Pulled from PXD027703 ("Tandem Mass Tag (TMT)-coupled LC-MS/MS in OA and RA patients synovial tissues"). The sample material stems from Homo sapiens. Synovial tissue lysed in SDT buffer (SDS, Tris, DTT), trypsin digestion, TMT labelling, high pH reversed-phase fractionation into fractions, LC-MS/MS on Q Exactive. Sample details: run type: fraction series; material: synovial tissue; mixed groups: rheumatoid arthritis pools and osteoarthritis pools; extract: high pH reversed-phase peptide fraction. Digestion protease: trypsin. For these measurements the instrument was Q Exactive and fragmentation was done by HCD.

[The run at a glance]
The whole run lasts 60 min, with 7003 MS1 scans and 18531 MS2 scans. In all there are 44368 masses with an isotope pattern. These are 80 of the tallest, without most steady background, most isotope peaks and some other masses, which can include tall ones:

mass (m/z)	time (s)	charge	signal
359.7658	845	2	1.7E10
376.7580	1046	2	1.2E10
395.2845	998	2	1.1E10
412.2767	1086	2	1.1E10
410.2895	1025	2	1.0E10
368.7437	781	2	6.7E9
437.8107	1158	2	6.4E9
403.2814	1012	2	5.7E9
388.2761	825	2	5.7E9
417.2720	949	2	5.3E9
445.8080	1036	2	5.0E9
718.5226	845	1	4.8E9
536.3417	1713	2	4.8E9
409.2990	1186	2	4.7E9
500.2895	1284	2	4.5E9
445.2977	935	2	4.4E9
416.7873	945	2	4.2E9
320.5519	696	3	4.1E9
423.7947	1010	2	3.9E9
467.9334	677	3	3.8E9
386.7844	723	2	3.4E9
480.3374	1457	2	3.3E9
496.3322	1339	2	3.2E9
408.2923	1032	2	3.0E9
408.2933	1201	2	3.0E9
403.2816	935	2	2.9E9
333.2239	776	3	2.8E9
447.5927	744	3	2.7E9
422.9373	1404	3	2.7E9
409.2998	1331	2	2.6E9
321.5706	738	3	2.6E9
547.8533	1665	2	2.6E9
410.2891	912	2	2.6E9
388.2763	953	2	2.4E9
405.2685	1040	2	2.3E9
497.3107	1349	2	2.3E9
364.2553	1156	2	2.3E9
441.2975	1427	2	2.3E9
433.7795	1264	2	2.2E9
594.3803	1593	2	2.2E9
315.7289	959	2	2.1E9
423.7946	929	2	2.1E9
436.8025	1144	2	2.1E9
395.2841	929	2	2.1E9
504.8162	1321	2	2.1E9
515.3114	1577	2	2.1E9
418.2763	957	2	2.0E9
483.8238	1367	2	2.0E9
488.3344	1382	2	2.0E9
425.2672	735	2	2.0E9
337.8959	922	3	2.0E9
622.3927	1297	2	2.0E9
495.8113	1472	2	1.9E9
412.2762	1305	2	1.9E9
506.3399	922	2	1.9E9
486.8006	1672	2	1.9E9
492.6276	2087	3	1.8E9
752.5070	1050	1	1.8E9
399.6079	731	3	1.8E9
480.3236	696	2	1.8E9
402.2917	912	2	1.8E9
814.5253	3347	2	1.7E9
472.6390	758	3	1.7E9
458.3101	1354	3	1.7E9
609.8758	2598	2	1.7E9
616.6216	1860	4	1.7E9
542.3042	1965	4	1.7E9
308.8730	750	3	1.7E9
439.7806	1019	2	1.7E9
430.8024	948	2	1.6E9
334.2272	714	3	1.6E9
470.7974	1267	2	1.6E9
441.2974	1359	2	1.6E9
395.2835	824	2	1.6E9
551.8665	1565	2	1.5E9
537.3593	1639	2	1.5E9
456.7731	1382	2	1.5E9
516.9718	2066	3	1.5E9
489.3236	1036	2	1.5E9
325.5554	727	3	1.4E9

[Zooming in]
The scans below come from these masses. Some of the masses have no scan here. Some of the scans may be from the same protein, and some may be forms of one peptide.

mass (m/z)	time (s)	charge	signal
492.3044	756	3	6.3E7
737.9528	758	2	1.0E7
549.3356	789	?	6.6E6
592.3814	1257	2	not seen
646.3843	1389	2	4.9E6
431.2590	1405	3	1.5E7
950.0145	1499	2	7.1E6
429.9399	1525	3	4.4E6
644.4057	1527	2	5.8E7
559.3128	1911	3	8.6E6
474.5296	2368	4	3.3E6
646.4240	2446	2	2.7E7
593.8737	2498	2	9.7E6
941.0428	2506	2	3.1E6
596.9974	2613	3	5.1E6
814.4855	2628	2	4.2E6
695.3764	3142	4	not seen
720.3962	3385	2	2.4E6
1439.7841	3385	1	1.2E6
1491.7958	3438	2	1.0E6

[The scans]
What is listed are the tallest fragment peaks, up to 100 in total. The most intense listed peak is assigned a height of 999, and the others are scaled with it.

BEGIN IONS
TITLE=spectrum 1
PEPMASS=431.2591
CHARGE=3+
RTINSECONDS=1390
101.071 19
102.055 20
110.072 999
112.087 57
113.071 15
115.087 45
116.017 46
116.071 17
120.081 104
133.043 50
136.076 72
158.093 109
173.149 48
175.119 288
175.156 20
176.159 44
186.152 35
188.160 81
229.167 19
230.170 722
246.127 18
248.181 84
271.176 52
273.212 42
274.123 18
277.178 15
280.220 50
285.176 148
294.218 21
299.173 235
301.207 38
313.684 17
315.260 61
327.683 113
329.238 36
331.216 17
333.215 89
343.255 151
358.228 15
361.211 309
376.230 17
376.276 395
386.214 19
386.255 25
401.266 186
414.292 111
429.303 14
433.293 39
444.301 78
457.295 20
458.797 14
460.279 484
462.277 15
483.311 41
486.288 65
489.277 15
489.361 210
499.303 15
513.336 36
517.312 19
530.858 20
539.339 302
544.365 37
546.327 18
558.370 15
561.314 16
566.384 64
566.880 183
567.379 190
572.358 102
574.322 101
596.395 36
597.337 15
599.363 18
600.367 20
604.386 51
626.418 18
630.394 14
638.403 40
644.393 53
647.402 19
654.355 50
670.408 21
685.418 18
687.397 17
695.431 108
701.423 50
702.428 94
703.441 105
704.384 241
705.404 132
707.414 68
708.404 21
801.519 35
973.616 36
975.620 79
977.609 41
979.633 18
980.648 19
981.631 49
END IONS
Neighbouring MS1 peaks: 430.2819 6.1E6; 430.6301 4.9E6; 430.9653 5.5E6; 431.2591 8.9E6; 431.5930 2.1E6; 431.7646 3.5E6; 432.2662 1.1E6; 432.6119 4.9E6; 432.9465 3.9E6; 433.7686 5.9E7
Assignments: 110.072 -> imm H; 230.170 -> cleaved tag; 460.279 -> b2; 376.276 -> y1; 361.211 -> b1; 539.339 -> y2; 299.173 -> b3²⁺; 327.683 -> b4²⁺; 695.431 -> y4; 333.215 -> a1; 136.076 -> imm Y; 654.355 -> b4; 638.403 -> y3; 597.337 -> b3
ID: [TMT6plex]-MVHGVYK[TMT6plex] (0.99)
Protein: NADH dehydrogenase [ubiquinone] 1 beta subcomplex subunit 6 (NDUFB6, O95139)

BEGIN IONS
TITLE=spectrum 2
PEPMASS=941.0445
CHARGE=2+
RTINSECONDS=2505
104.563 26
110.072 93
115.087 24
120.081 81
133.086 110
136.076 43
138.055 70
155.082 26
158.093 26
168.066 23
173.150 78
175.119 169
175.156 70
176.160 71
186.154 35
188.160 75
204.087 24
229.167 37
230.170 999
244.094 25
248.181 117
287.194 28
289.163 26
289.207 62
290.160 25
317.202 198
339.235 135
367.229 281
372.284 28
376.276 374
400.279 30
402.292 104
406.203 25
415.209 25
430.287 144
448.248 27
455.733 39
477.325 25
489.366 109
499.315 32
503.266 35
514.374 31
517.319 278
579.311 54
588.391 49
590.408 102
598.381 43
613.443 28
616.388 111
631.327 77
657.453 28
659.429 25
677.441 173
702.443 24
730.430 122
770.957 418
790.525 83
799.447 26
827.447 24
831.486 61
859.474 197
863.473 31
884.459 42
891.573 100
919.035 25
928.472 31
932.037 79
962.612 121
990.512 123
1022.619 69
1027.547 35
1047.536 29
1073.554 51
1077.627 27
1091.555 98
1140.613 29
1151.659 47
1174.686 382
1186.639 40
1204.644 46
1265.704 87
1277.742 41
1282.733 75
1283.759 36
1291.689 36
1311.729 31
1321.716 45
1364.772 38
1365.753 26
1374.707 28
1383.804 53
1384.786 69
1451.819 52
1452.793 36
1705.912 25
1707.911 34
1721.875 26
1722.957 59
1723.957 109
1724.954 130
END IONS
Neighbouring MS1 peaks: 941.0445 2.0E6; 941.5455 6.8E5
Assignments: 230.170 -> cleaved tag; 376.276 -> y1; 517.319 -> b3; 317.202 -> b1; 859.474 -> b6; 677.441 -> y4; 430.287 -> b2; 990.512 -> b7; 730.430 -> b5; 616.388 -> b4; 489.366 -> y2; 402.292 -> a2; 590.408 -> y3; 891.573 -> y6; 1091.555 -> b8; 1265.704 -> y9; 790.525 -> y5; 932.037 -> precursor-H2O²⁺; 1022.619 -> y7; 289.207 -> a1; 1073.554 -> b8-H2O; 588.391 -> a4; 1151.659 -> y8; 1204.644 -> b9; 598.381 -> b4-H2O; 1186.639 -> b9-H2O; 1364.772 -> y10; 1291.689 -> b10; 499.315 -> b3-H2O; 1374.707 -> b11-H2O; 659.429 -> y4-H2O
ID: [TMT6plex]-SLSVNEMTLSTLK[TMT6plex] (0.99)
Protein: Dihydropyrimidine dehydrogenase [NADP(+)] (DPYD, Q12882)

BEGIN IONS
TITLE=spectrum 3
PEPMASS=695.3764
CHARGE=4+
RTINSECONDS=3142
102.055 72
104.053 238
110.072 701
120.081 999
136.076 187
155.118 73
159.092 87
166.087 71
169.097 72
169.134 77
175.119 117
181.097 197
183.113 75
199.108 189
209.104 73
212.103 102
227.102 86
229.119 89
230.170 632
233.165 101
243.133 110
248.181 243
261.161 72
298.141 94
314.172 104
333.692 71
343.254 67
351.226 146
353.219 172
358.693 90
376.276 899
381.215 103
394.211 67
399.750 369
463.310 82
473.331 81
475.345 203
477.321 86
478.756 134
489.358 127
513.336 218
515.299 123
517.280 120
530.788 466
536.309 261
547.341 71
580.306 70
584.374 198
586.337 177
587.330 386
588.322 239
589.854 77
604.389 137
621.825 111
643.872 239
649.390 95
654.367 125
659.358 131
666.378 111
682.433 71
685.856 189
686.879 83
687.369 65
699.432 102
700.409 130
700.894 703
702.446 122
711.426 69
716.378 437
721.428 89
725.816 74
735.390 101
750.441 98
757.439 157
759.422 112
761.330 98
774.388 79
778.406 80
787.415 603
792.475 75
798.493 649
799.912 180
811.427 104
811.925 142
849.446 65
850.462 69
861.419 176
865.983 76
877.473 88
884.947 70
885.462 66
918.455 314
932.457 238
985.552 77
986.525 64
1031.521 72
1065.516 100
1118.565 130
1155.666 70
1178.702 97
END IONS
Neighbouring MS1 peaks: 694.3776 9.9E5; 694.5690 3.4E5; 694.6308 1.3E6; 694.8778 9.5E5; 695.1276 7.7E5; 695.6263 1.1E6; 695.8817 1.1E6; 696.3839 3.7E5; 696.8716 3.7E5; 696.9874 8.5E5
Assignments: 120.081 -> imm F; 700.894 -> b8²⁺; 110.072 -> imm H; 230.170 -> cleaved tag; 530.788 -> b5²⁺; 587.330 -> b6²⁺; 588.322 -> internal-DK[TMT6plex]D; 643.872 -> b7²⁺; 932.457 -> y8; 136.076 -> imm Y; 861.419 -> y7; 757.439 -> b9²⁺; 1118.565 -> y10; 175.119 -> y1; 774.388 -> y6; 865.983 -> b11-NH3²⁺; 102.055 -> imm E; 1031.521 -> y9; 580.306 -> y4
ID: [TMT6plex]-QDK[TMT6plex]DDIINIFSVASGHLYER (0.99)
Protein: UDP-glucose:glycoprotein glucosyltransferase 1 (UGGT1, Q9NYU2)

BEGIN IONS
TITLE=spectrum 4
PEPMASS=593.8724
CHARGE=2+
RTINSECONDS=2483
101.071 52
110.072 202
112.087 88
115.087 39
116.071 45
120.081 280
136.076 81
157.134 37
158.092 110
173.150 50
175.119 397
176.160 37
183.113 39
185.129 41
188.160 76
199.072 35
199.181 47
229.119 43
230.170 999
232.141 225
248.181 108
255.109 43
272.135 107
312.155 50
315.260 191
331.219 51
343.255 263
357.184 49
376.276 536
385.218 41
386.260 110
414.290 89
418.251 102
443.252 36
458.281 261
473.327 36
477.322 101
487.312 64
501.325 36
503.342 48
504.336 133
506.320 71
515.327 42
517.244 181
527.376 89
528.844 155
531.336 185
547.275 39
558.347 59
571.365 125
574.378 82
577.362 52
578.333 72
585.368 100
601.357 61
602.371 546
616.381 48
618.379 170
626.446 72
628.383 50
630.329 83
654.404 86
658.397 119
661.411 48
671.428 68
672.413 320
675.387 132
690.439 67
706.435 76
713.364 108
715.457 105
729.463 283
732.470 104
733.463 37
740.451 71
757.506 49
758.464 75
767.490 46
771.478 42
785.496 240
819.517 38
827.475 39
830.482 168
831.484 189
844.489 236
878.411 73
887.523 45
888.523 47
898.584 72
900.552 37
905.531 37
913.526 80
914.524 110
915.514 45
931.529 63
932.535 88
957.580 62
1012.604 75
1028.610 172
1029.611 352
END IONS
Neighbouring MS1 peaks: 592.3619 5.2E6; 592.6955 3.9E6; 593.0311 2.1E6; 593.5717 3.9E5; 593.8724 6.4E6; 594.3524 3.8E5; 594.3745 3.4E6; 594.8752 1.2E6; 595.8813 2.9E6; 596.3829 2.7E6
Assignments: 230.170 -> cleaved tag; 175.119 -> y1; 672.413 -> b4; 729.463 -> y6; 343.255 -> b1; 458.281 -> b2; 785.496 -> b5; 844.489 -> y7; 315.260 -> a1; 571.365 -> b3; 158.092 -> y1-NH3; 272.135 -> y2-NH3; 112.087 -> imm R-NH3; 654.404 -> b4-H2O; 898.584 -> b6; 757.506 -> a5; 616.381 -> y5; 767.490 -> b5-H2O; 515.327 -> y4; 385.218 -> y3-NH3; 443.252 -> internal-DLTL
ID: [TMT6plex]-IDLTLLNR (0.99)
Protein: Pre-mRNA-processing-splicing factor 8 (PRPF8, Q6P2Q9)

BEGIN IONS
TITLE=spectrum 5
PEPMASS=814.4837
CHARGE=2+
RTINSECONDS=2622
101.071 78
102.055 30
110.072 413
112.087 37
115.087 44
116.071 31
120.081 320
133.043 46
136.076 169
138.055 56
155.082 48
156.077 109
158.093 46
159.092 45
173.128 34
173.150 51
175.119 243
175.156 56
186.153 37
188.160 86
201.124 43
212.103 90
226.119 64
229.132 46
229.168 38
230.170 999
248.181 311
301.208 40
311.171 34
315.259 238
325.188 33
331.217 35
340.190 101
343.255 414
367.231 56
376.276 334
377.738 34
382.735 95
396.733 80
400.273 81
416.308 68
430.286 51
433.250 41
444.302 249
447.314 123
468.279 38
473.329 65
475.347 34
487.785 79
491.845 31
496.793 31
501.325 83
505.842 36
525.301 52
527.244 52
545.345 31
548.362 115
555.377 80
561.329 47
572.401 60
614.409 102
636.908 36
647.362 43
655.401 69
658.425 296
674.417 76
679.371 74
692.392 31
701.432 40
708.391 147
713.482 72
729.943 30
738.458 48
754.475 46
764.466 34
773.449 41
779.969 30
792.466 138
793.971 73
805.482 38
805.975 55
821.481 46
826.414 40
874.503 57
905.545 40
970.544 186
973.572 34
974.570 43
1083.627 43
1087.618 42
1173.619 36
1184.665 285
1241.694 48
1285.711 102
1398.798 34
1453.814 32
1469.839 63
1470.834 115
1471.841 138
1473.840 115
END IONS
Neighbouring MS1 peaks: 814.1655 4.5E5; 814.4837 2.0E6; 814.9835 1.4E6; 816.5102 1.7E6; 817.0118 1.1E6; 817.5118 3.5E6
Assignments: 230.170 -> cleaved tag; 343.255 -> b1; 658.425 -> y6; 1184.665 -> y11; 444.302 -> b2; 175.119 -> y1; 315.259 -> a1; 970.544 -> b7; 1285.711 -> y12; 655.401 -> b4; 416.308 -> a2; 874.503 -> y8; 805.975 -> precursor-NH3²⁺; 527.244 -> internal-PNVTD; 229.132 -> y2-NH3; 158.093 -> y1-NH3; 754.475 -> b5; 1083.627 -> b8; 1087.618 -> y10; 773.449 -> y7; 805.482 -> precursor-H2O²⁺; 112.087 -> imm R-NH3; 973.572 -> y9; 311.171 -> internal-PNV; 545.345 -> y5
ID: [TMT6plex]-LTPNVTDIVSIAR (0.99)
Protein: Dihydropyrimidine dehydrogenase [NADP(+)] (DPYD, Q12882)

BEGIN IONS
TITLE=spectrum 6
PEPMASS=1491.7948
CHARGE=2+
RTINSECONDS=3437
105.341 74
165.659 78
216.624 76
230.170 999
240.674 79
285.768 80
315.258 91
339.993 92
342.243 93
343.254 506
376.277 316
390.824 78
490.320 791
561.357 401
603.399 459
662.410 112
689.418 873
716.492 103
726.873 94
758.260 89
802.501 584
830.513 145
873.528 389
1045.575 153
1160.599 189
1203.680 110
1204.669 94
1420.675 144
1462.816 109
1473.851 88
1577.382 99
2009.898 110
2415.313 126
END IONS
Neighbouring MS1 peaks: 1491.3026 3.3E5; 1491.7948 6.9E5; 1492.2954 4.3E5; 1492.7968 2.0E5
Assignments: 230.170 -> cleaved tag; 689.418 -> b4; 490.320 -> b2; 802.501 -> b5; 343.254 -> b1; 603.399 -> y3; 561.357 -> b3; 873.528 -> b6; 376.277 -> y1; 1160.599 -> b9; 1045.575 -> b8; 830.513 -> y5; 1420.675 -> b11; 1203.680 -> y8; 1462.816 -> y11; 716.492 -> y4; 315.258 -> a1
ID: [TMT6plex]-LFAQLAGDDMEVSATELMNILNK[TMT6plex] picked at isotope +1 (0.99)
Protein: Calpain small subunit 1 (CAPNS1, P04632)

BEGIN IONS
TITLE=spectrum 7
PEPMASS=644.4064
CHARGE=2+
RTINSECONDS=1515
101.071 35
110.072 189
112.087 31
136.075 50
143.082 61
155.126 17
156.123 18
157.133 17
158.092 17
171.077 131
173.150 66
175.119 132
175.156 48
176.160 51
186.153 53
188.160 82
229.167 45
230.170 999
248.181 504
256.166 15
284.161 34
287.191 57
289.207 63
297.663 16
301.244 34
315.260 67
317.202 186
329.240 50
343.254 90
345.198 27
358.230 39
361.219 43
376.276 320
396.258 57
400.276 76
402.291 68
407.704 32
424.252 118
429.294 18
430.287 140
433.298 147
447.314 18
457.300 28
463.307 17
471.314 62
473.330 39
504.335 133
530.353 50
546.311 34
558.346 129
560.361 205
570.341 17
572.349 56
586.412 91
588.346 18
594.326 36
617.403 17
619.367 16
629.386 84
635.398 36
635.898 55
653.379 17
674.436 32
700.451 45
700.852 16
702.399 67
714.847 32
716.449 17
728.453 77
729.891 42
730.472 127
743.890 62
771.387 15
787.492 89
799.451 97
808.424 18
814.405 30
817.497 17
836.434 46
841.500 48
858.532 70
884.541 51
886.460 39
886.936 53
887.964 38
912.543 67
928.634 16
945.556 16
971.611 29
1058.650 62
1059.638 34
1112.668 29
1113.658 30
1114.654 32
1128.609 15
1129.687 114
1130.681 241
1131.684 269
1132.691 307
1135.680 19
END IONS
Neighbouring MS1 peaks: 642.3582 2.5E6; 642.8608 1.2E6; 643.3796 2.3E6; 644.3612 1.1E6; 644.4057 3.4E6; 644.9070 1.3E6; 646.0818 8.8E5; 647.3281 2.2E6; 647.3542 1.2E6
Assignments: 230.170 -> cleaved tag; 376.276 -> y1; 317.202 -> b1; 430.287 -> b2; 558.346 -> b3; 730.472 -> y5; 799.451 -> b6; 586.412 -> y3; 858.532 -> y6; 402.291 -> a2; 702.399 -> b5; 912.543 -> b7; 289.207 -> a1; 635.898 -> precursor-NH3²⁺; 884.541 -> a7; 530.353 -> a3; 841.500 -> y6-NH3; 635.398 -> precursor-H2O²⁺; 101.071 -> imm Q; 971.611 -> y7
ID: [TMT6plex]-SIQSGPLK[TMT6plex] (0.98)
Protein: MICOS complex subunit MIC60 (IMMT, Q16891)

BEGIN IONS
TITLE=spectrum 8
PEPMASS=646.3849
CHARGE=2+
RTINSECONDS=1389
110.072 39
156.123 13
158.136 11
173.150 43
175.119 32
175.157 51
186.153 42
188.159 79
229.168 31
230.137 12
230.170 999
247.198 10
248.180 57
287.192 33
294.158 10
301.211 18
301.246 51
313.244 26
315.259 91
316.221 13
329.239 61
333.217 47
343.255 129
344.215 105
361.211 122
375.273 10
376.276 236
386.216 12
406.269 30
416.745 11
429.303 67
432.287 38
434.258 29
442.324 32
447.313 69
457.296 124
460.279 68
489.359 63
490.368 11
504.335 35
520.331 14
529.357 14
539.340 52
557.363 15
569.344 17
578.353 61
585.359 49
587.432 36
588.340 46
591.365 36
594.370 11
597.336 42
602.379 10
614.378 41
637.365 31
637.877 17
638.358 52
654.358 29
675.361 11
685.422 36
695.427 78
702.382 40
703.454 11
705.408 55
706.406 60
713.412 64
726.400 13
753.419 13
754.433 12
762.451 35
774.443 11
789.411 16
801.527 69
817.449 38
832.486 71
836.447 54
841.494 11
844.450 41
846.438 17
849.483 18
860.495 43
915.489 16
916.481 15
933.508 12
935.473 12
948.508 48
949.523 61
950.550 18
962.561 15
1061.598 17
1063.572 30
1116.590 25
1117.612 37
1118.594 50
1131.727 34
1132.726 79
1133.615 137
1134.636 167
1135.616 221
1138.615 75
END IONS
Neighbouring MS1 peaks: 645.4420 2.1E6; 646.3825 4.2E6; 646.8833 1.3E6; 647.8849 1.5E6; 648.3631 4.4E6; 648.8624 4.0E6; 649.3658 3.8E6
The same neutral mass as scan 1, in a different charge state and at about the same time. Recurring here: that scan's b1, b2, b3, b4, y1, y2 and y4.
Assignments: 230.170 -> cleaved tag; 376.276 -> y1; 361.211 -> b1; 695.427 -> y4; 832.486 -> y5; 460.279 -> b2; 539.340 -> y2; 333.217 -> a1; 597.336 -> b3; 110.072 -> imm H; 432.287 -> a2; 654.358 -> b4; 637.877 -> precursor-NH3²⁺; 569.344 -> a3; 916.481 -> b6; 753.419 -> b5; 416.745 -> y5²⁺
ID: [TMT6plex]-MVHGVYK[TMT6plex] (0.80); else [TMT6plex]-LNQQMAK[TMT6plex] picked at isotope +1 (0.15)
More than one peptide fits the precursor and some of the fragments.
Protein: NADH dehydrogenase [ubiquinone] 1 beta subcomplex subunit 6 (NDUFB6, O95139), if the peptide is right
Looks chimeric with: [TMT6plex]-NLMNSGAK[TMT6plex] [z=2] - 447.313 -> y2; 457.296 -> b2; 504.335 -> y3; 588.340 -> b3; 591.365 -> y4; 702.382 -> b4; 705.408 -> y5; 789.411 -> b5; 836.447 -> y6; 846.438 -> b6

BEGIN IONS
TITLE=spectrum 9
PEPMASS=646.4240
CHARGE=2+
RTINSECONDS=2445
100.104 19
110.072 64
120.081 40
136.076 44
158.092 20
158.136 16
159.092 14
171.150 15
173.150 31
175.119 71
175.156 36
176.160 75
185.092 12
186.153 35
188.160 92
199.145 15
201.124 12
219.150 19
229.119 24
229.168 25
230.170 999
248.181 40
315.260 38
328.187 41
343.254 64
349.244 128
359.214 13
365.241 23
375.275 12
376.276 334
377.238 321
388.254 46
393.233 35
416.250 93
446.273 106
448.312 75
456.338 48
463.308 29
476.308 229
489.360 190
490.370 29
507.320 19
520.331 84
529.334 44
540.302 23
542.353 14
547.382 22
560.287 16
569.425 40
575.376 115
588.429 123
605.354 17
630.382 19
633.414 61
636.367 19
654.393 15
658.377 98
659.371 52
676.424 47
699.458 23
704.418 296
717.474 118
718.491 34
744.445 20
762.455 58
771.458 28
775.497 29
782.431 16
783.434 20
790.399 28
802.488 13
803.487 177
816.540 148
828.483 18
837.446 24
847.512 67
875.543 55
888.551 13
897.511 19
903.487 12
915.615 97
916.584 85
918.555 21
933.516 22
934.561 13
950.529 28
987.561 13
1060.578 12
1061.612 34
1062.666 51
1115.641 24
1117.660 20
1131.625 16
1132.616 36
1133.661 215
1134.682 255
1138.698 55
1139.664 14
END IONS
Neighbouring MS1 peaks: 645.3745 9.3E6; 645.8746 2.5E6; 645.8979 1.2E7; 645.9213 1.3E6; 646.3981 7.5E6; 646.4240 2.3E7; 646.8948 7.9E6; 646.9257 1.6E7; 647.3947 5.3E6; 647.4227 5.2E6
Assignments: 230.170 -> cleaved tag; 376.276 -> y1; 377.238 -> b1; 704.418 -> b4; 489.360 -> y2; 803.487 -> b5; 349.244 -> a1; 588.429 -> y3; 915.615 -> y6; 676.424 -> a4; 328.187 -> internal-LDV; 120.081 -> imm F; 775.497 -> a5; 605.354 -> b3
ID: [TMT6plex]-FLDVVLK[TMT6plex] (0.95)
Protein: FRAS1-related extracellular matrix protein 2 (FREM2, Q5SZK8)

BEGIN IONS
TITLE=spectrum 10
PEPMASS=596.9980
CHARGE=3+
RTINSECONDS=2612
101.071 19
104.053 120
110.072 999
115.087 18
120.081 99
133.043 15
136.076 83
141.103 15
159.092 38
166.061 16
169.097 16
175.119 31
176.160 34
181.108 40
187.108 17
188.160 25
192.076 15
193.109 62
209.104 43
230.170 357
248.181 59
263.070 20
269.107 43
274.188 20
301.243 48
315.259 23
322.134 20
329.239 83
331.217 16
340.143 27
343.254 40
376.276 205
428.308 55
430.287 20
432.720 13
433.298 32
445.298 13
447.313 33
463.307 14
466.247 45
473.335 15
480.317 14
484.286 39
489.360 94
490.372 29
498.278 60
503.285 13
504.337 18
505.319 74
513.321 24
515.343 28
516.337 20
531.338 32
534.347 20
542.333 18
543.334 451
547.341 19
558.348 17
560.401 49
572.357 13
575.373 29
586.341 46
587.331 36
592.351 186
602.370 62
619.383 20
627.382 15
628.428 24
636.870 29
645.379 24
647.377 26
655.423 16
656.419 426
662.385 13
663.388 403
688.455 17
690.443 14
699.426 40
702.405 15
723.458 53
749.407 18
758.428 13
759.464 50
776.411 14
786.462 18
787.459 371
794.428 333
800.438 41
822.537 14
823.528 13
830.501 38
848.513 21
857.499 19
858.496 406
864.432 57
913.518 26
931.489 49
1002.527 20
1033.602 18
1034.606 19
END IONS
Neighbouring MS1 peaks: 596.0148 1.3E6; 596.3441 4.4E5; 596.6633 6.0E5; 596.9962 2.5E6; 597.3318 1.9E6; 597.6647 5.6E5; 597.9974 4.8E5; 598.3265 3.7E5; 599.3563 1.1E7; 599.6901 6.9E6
Assignments: 110.072 -> imm H; 543.334 -> b3; 656.419 -> b4; 858.496 -> b6; 663.388 -> y4; 787.459 -> b5; 230.170 -> cleaved tag; 794.428 -> y5; 592.351 -> y3; 104.053 -> imm M; 329.239 -> b1; 505.319 -> y2; 498.278 -> b7²⁺; 428.308 -> b2; 759.464 -> a5; 931.489 -> y6; 301.243 -> a1; 466.247 -> y6²⁺; 209.104 -> internal-AH; 269.107 -> internal-HM; 181.108 -> internal-AH-CO; 830.501 -> a6; 515.343 -> a3; 340.143 -> internal-MAH; 647.377 -> internal-MASK[TMT6plex]; 628.428 -> a4; 645.379 -> y4-H2O; 1002.527 -> y7; 516.337 -> internal-ASK[TMT6plex]; 776.411 -> y5-H2O; 445.298 -> internal-SK[TMT6plex]
ID: [TMT6plex]-VVDLMAHMASK[TMT6plex]E (0.99)
Protein: Glyceraldehyde-3-phosphate dehydrogenase (GAPDH, P04406)
Looks chimeric with: [TMT6plex]-TVTAM[Oxidation]DVVYALK[TMT6plex] [z=3] - 376.276 -> y1; 430.287 -> b2; 489.360 -> y2; 531.338 -> b3; 560.401 -> y3; 602.370 -> b4; 723.458 -> y4; 749.407 -> b5; 864.432 -> b6

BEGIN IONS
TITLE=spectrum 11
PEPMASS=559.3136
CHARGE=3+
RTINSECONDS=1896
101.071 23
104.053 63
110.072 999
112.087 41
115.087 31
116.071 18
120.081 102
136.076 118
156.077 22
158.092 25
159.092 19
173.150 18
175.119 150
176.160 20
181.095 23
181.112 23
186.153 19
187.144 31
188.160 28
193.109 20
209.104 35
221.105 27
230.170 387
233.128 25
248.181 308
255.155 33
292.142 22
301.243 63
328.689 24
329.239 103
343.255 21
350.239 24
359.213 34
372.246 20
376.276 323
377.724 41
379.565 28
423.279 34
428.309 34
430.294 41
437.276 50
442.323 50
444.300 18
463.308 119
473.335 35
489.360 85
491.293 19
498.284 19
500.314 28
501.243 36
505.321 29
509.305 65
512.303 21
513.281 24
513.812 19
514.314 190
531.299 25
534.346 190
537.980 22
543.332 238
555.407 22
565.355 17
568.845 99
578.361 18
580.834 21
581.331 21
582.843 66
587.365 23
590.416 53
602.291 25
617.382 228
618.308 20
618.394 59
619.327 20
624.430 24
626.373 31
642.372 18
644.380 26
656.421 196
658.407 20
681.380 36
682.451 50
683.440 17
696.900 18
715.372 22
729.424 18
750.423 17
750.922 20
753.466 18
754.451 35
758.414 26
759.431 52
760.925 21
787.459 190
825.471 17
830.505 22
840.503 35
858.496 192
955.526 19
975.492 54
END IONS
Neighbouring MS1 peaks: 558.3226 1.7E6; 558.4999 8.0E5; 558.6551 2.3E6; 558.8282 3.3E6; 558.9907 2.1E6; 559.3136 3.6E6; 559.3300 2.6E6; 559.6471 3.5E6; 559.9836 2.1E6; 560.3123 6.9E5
Against scan 10, the neutral mass is about 113.05 Da lighter. Shared peaks include that scan's b1, b2, b3, b4, b5, b6 and b7²⁺. Shifted by that mass: scan 10's y5 to 681.380 (y4 here).
Assignments: 110.072 -> imm H; 230.170 -> cleaved tag; 376.276 -> y1; 543.332 -> b3; 617.382 -> y4-CH4SO; 656.421 -> b4; 858.496 -> b6; 787.459 -> b5; 534.346 -> y3; 463.308 -> y2; 329.239 -> b1; 104.053 -> imm M; 301.243 -> a1; 681.380 -> y4; 209.104 -> internal-AH; 428.309 -> b2; 830.505 -> a6; 537.980 -> precursor-CH4SO³⁺; 498.284 -> b7²⁺
ID: [TMT6plex]-VVDLMAHM[Oxidation]ASK[TMT6plex] (0.99)
Protein: Glyceraldehyde-3-phosphate dehydrogenase (GAPDH, P04406)

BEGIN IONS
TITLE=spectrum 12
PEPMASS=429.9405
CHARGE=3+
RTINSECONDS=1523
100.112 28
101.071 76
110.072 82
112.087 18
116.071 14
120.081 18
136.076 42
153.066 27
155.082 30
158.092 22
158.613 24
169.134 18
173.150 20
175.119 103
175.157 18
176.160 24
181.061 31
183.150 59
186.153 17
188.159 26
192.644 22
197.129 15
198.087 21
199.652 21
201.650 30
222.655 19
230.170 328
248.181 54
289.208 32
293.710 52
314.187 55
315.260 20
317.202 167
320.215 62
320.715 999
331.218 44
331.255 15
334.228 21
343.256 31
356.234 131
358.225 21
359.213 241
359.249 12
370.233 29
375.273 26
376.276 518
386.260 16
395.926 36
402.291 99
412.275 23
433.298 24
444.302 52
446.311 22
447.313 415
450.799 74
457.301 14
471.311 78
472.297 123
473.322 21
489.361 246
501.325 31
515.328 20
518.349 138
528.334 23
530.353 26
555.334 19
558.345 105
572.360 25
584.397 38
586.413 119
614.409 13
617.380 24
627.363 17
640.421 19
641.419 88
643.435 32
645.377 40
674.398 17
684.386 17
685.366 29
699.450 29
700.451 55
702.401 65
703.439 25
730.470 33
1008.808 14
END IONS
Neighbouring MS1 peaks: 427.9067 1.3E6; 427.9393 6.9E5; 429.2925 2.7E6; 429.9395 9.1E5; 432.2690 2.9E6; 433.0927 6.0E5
Same neutral mass as scan 7, at another charge and at about the same time. The peaks in common include scan 7's b1, b3, b5, y1, y3 and y5.
Assignments: 376.276 -> y1; 230.170 -> cleaved tag; 489.361 -> y2; 317.202 -> b1; 586.413 -> y3; 558.345 -> b3; 402.291 -> a2; 101.071 -> imm Q; 702.401 -> b5; 293.710 -> y3²⁺; 645.377 -> b4; 730.470 -> y5; 289.208 -> a1; 643.435 -> y4; 685.366 -> b5-NH3; 530.353 -> a3; 617.380 -> a4; 412.275 -> b2-H2O; 684.386 -> b5-H2O; 627.363 -> b4-H2O; 359.249 -> y1-NH3
ID: [TMT6plex]-SIQSGPLK[TMT6plex] (0.99)
Protein: MICOS complex subunit MIC60 (IMMT, Q16891)

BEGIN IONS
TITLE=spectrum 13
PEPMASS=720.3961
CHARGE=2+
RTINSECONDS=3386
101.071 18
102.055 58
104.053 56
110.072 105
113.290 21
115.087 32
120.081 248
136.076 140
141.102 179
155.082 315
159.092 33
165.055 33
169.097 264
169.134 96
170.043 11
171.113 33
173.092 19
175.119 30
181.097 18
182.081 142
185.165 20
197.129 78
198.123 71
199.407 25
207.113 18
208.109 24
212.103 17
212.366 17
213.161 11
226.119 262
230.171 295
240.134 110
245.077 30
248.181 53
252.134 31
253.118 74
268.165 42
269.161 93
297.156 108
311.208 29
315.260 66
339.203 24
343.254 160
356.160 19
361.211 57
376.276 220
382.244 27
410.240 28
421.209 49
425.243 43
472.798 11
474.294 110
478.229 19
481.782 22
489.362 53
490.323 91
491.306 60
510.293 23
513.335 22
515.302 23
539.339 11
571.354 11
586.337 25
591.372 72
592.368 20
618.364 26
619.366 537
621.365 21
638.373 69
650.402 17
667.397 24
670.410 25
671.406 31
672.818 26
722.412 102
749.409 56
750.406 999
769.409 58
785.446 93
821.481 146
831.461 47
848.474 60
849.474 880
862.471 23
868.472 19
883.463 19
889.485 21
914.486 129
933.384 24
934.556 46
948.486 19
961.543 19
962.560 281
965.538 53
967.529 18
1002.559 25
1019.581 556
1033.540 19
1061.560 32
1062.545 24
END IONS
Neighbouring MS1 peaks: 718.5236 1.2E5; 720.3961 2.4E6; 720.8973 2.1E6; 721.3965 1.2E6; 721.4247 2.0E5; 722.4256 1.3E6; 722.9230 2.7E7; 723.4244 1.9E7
Assignments: 750.406 -> b4; 849.474 -> b5; 1019.581 -> b7; 619.366 -> b3; 155.082 -> internal-GP; 230.171 -> cleaved tag; 962.560 -> b6; 169.097 -> internal-PA; 226.119 -> internal-GPA; 120.081 -> imm F; 141.102 -> internal-PA-CO; 343.254 -> b1; 821.481 -> a5; 182.081 -> y1; 136.076 -> imm Y; 240.134 -> internal-PAA; 297.156 -> internal-GPAA; 722.412 -> a4; 490.323 -> b2; 253.118 -> y2; 591.372 -> a3; 315.260 -> a1; 102.055 -> imm E; 104.053 -> imm M; 421.209 -> y4; 831.461 -> b5-H2O; 268.165 -> internal-LGP; 171.113 -> internal-LG; 339.203 -> internal-LGPA; 185.165 -> internal-VL-CO; 478.229 -> y5; 213.161 -> internal-VL
ID: [TMT6plex]-LFEMVLGPAAY (0.99)
Protein: MICOS complex subunit MIC60 (IMMT, Q16891)

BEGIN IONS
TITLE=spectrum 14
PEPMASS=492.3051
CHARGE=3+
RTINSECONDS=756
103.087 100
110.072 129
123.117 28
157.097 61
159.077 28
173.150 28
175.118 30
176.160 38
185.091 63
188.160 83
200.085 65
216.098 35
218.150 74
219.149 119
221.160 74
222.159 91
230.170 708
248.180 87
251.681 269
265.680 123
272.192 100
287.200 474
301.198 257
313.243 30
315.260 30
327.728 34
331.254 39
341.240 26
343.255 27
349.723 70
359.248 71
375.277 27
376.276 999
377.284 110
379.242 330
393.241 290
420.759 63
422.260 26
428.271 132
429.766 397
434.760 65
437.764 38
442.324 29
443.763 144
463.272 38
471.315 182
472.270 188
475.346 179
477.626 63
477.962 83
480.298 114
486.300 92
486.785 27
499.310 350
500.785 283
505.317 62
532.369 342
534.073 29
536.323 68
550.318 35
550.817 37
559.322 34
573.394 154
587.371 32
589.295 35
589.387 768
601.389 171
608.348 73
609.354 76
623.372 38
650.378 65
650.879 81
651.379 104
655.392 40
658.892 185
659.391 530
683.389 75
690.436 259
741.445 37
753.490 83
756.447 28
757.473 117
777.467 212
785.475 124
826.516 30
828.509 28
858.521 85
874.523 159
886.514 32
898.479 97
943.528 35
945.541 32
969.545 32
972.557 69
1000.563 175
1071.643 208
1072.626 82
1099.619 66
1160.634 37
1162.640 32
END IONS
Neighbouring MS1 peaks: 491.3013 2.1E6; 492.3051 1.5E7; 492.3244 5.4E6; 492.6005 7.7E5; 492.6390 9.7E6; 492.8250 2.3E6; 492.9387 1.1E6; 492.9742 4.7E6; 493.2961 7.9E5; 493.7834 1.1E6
Assignments: 376.276 -> y1; 589.387 -> y3; 393.241 -> b5²⁺; 500.785 -> b7²⁺; 690.436 -> y4; 777.467 -> y5; 1071.643 -> a8; 475.346 -> y2; 1000.563 -> b7; 443.763 -> b6²⁺; 785.475 -> b5; 486.300 -> precursor-H2O³⁺; 858.521 -> a6; 359.248 -> y1-NH3; 349.723 -> b4²⁺; 1099.619 -> b8; 434.760 -> b6-H2O²⁺; 550.817 -> b8²⁺+i; 550.318 -> b8²⁺; 886.514 -> b6; 315.260 -> a1; 343.255 -> b1
ID: [TMT6plex]-LRQASTNVK[TMT6plex] (0.90)
Protein: Differentially expressed in FDCP 6 homolog (DEF6, Q9H4E7)

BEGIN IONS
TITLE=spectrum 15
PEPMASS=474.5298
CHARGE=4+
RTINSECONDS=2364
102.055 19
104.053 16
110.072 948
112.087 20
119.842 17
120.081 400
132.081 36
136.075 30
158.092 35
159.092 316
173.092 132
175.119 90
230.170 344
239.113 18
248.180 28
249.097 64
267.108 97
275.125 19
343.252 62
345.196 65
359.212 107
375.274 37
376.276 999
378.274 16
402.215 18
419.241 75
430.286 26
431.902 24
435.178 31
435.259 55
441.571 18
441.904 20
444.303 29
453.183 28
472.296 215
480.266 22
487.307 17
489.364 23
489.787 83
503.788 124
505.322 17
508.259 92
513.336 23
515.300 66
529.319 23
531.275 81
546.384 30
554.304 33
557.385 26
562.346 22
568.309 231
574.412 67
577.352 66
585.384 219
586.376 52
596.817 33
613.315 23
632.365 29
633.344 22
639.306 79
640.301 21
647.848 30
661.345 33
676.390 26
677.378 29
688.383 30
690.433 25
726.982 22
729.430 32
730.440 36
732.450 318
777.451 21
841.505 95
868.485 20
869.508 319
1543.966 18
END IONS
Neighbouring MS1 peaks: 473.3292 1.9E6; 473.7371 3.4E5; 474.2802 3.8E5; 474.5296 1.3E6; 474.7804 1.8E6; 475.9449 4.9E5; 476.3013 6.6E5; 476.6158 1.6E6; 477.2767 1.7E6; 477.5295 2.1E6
Assignments: 376.276 -> y1; 110.072 -> imm H; 120.081 -> imm F; 230.170 -> cleaved tag; 869.508 -> b5; 732.450 -> b4; 159.092 -> imm W; 568.309 -> b7²⁺; 585.384 -> b3; 472.296 -> b2; 503.788 -> b6²⁺; 359.212 -> b1; 267.108 -> internal-HE; 574.412 -> y3; 249.097 -> internal-HE-H2O; 435.259 -> b5²⁺; 661.345 -> b8²⁺; 444.303 -> a2; 557.385 -> a3; 102.055 -> imm E; 275.125 -> internal-HH; 239.113 -> internal-HE-CO
ID: [TMT6plex]-ELLFHHEWVVK[TMT6plex] (0.99)
Protein: Transportin-1 (TNPO1, Q92973)

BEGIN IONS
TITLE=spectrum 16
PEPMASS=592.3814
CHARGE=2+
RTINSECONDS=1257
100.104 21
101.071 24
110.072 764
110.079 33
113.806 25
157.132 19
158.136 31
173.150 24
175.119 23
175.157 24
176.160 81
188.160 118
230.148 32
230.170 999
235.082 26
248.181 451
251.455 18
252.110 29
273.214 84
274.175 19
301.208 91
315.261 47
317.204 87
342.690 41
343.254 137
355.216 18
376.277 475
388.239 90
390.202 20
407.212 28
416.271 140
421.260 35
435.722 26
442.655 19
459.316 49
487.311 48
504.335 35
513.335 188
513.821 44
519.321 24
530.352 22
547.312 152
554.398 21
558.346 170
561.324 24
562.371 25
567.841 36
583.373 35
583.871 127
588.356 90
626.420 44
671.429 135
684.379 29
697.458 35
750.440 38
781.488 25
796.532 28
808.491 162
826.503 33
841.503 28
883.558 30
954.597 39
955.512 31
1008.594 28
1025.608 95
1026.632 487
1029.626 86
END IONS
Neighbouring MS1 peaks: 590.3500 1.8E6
Assignments: 230.170 -> cleaved tag; 110.072 -> imm H; 376.277 -> y1; 513.335 -> y2; 558.346 -> b4; 808.491 -> b6; 671.429 -> b5; 583.871 -> precursor-NH3²⁺; 301.208 -> b1; 388.239 -> b2; 273.214 -> a1; 459.316 -> a3; 487.311 -> b3; 626.420 -> y3; 583.373 -> precursor-H2O²⁺; 697.458 -> y4; 883.558 -> y6; 796.532 -> y5; 530.352 -> a4
ID: [TMT6plex]-ASVALHK[TMT6plex] (0.99)
Protein: 26S proteasome regulatory subunit 6B (PSMC4, P43686)

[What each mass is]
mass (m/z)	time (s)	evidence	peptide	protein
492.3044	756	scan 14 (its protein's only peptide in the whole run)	[TMT6plex]-LRQASTNVK[TMT6plex]	DEF6 (rests on one peptide)
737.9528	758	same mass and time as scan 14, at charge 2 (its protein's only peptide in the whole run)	[TMT6plex]-LRQASTNVK[TMT6plex]	DEF6 (rests on one peptide)
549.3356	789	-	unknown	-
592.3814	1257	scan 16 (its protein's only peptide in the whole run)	[TMT6plex]-ASVALHK[TMT6plex]	PSMC4 (rests on one peptide)
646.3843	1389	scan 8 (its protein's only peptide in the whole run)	[TMT6plex]-MVHGVYK[TMT6plex] (uncertain)	NDUFB6, if the peptide is right (rests on one peptide)
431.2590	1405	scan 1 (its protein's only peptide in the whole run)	[TMT6plex]-MVHGVYK[TMT6plex]	NDUFB6 (rests on one peptide)
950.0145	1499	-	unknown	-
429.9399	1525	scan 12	[TMT6plex]-SIQSGPLK[TMT6plex]	IMMT
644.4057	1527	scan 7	[TMT6plex]-SIQSGPLK[TMT6plex]	IMMT
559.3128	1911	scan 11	[TMT6plex]-VVDLMAHM[Oxidation]ASK[TMT6plex]	GAPDH
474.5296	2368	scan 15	[TMT6plex]-ELLFHHEWVVK[TMT6plex]	TNPO1
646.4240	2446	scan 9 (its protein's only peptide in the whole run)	[TMT6plex]-FLDVVLK[TMT6plex]	FREM2 (rests on one peptide)
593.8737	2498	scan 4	[TMT6plex]-IDLTLLNR	PRPF8
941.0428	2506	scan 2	[TMT6plex]-SLSVNEMTLSTLK[TMT6plex]	DPYD
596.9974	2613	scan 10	[TMT6plex]-VVDLMAHMASK[TMT6plex]E	GAPDH
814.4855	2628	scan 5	[TMT6plex]-LTPNVTDIVSIAR	DPYD
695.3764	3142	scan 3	[TMT6plex]-QDK[TMT6plex]DDIINIFSVASGHLYER	UGGT1
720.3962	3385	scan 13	[TMT6plex]-LFEMVLGPAAY	IMMT
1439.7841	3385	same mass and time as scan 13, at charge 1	[TMT6plex]-LFEMVLGPAAY	IMMT
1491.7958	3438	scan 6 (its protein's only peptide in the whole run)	[TMT6plex]-LFAQLAGDDMEVSATELMNILNK[TMT6plex] picked at isotope +1	CAPNS1 (rests on one peptide)

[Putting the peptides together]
- Scans 2 and 5: 2 peptides of Dihydropyrimidine dehydrogenase [NADP(+)] (DPYD, Q12882). These scans cover residues 260-272 and 710-722 of its 1025 residues.
- Scans 7, 12 and 13: 2 peptides of MICOS complex subunit MIC60 (IMMT, Q16891). These scans cover residues 85-95 and 103-110 of its 758 residues.
- Scans 10 and 11: 2 peptides of Glyceraldehyde-3-phosphate dehydrogenase (GAPDH, P04406). These scans cover residues 324-335 of its 335 residues.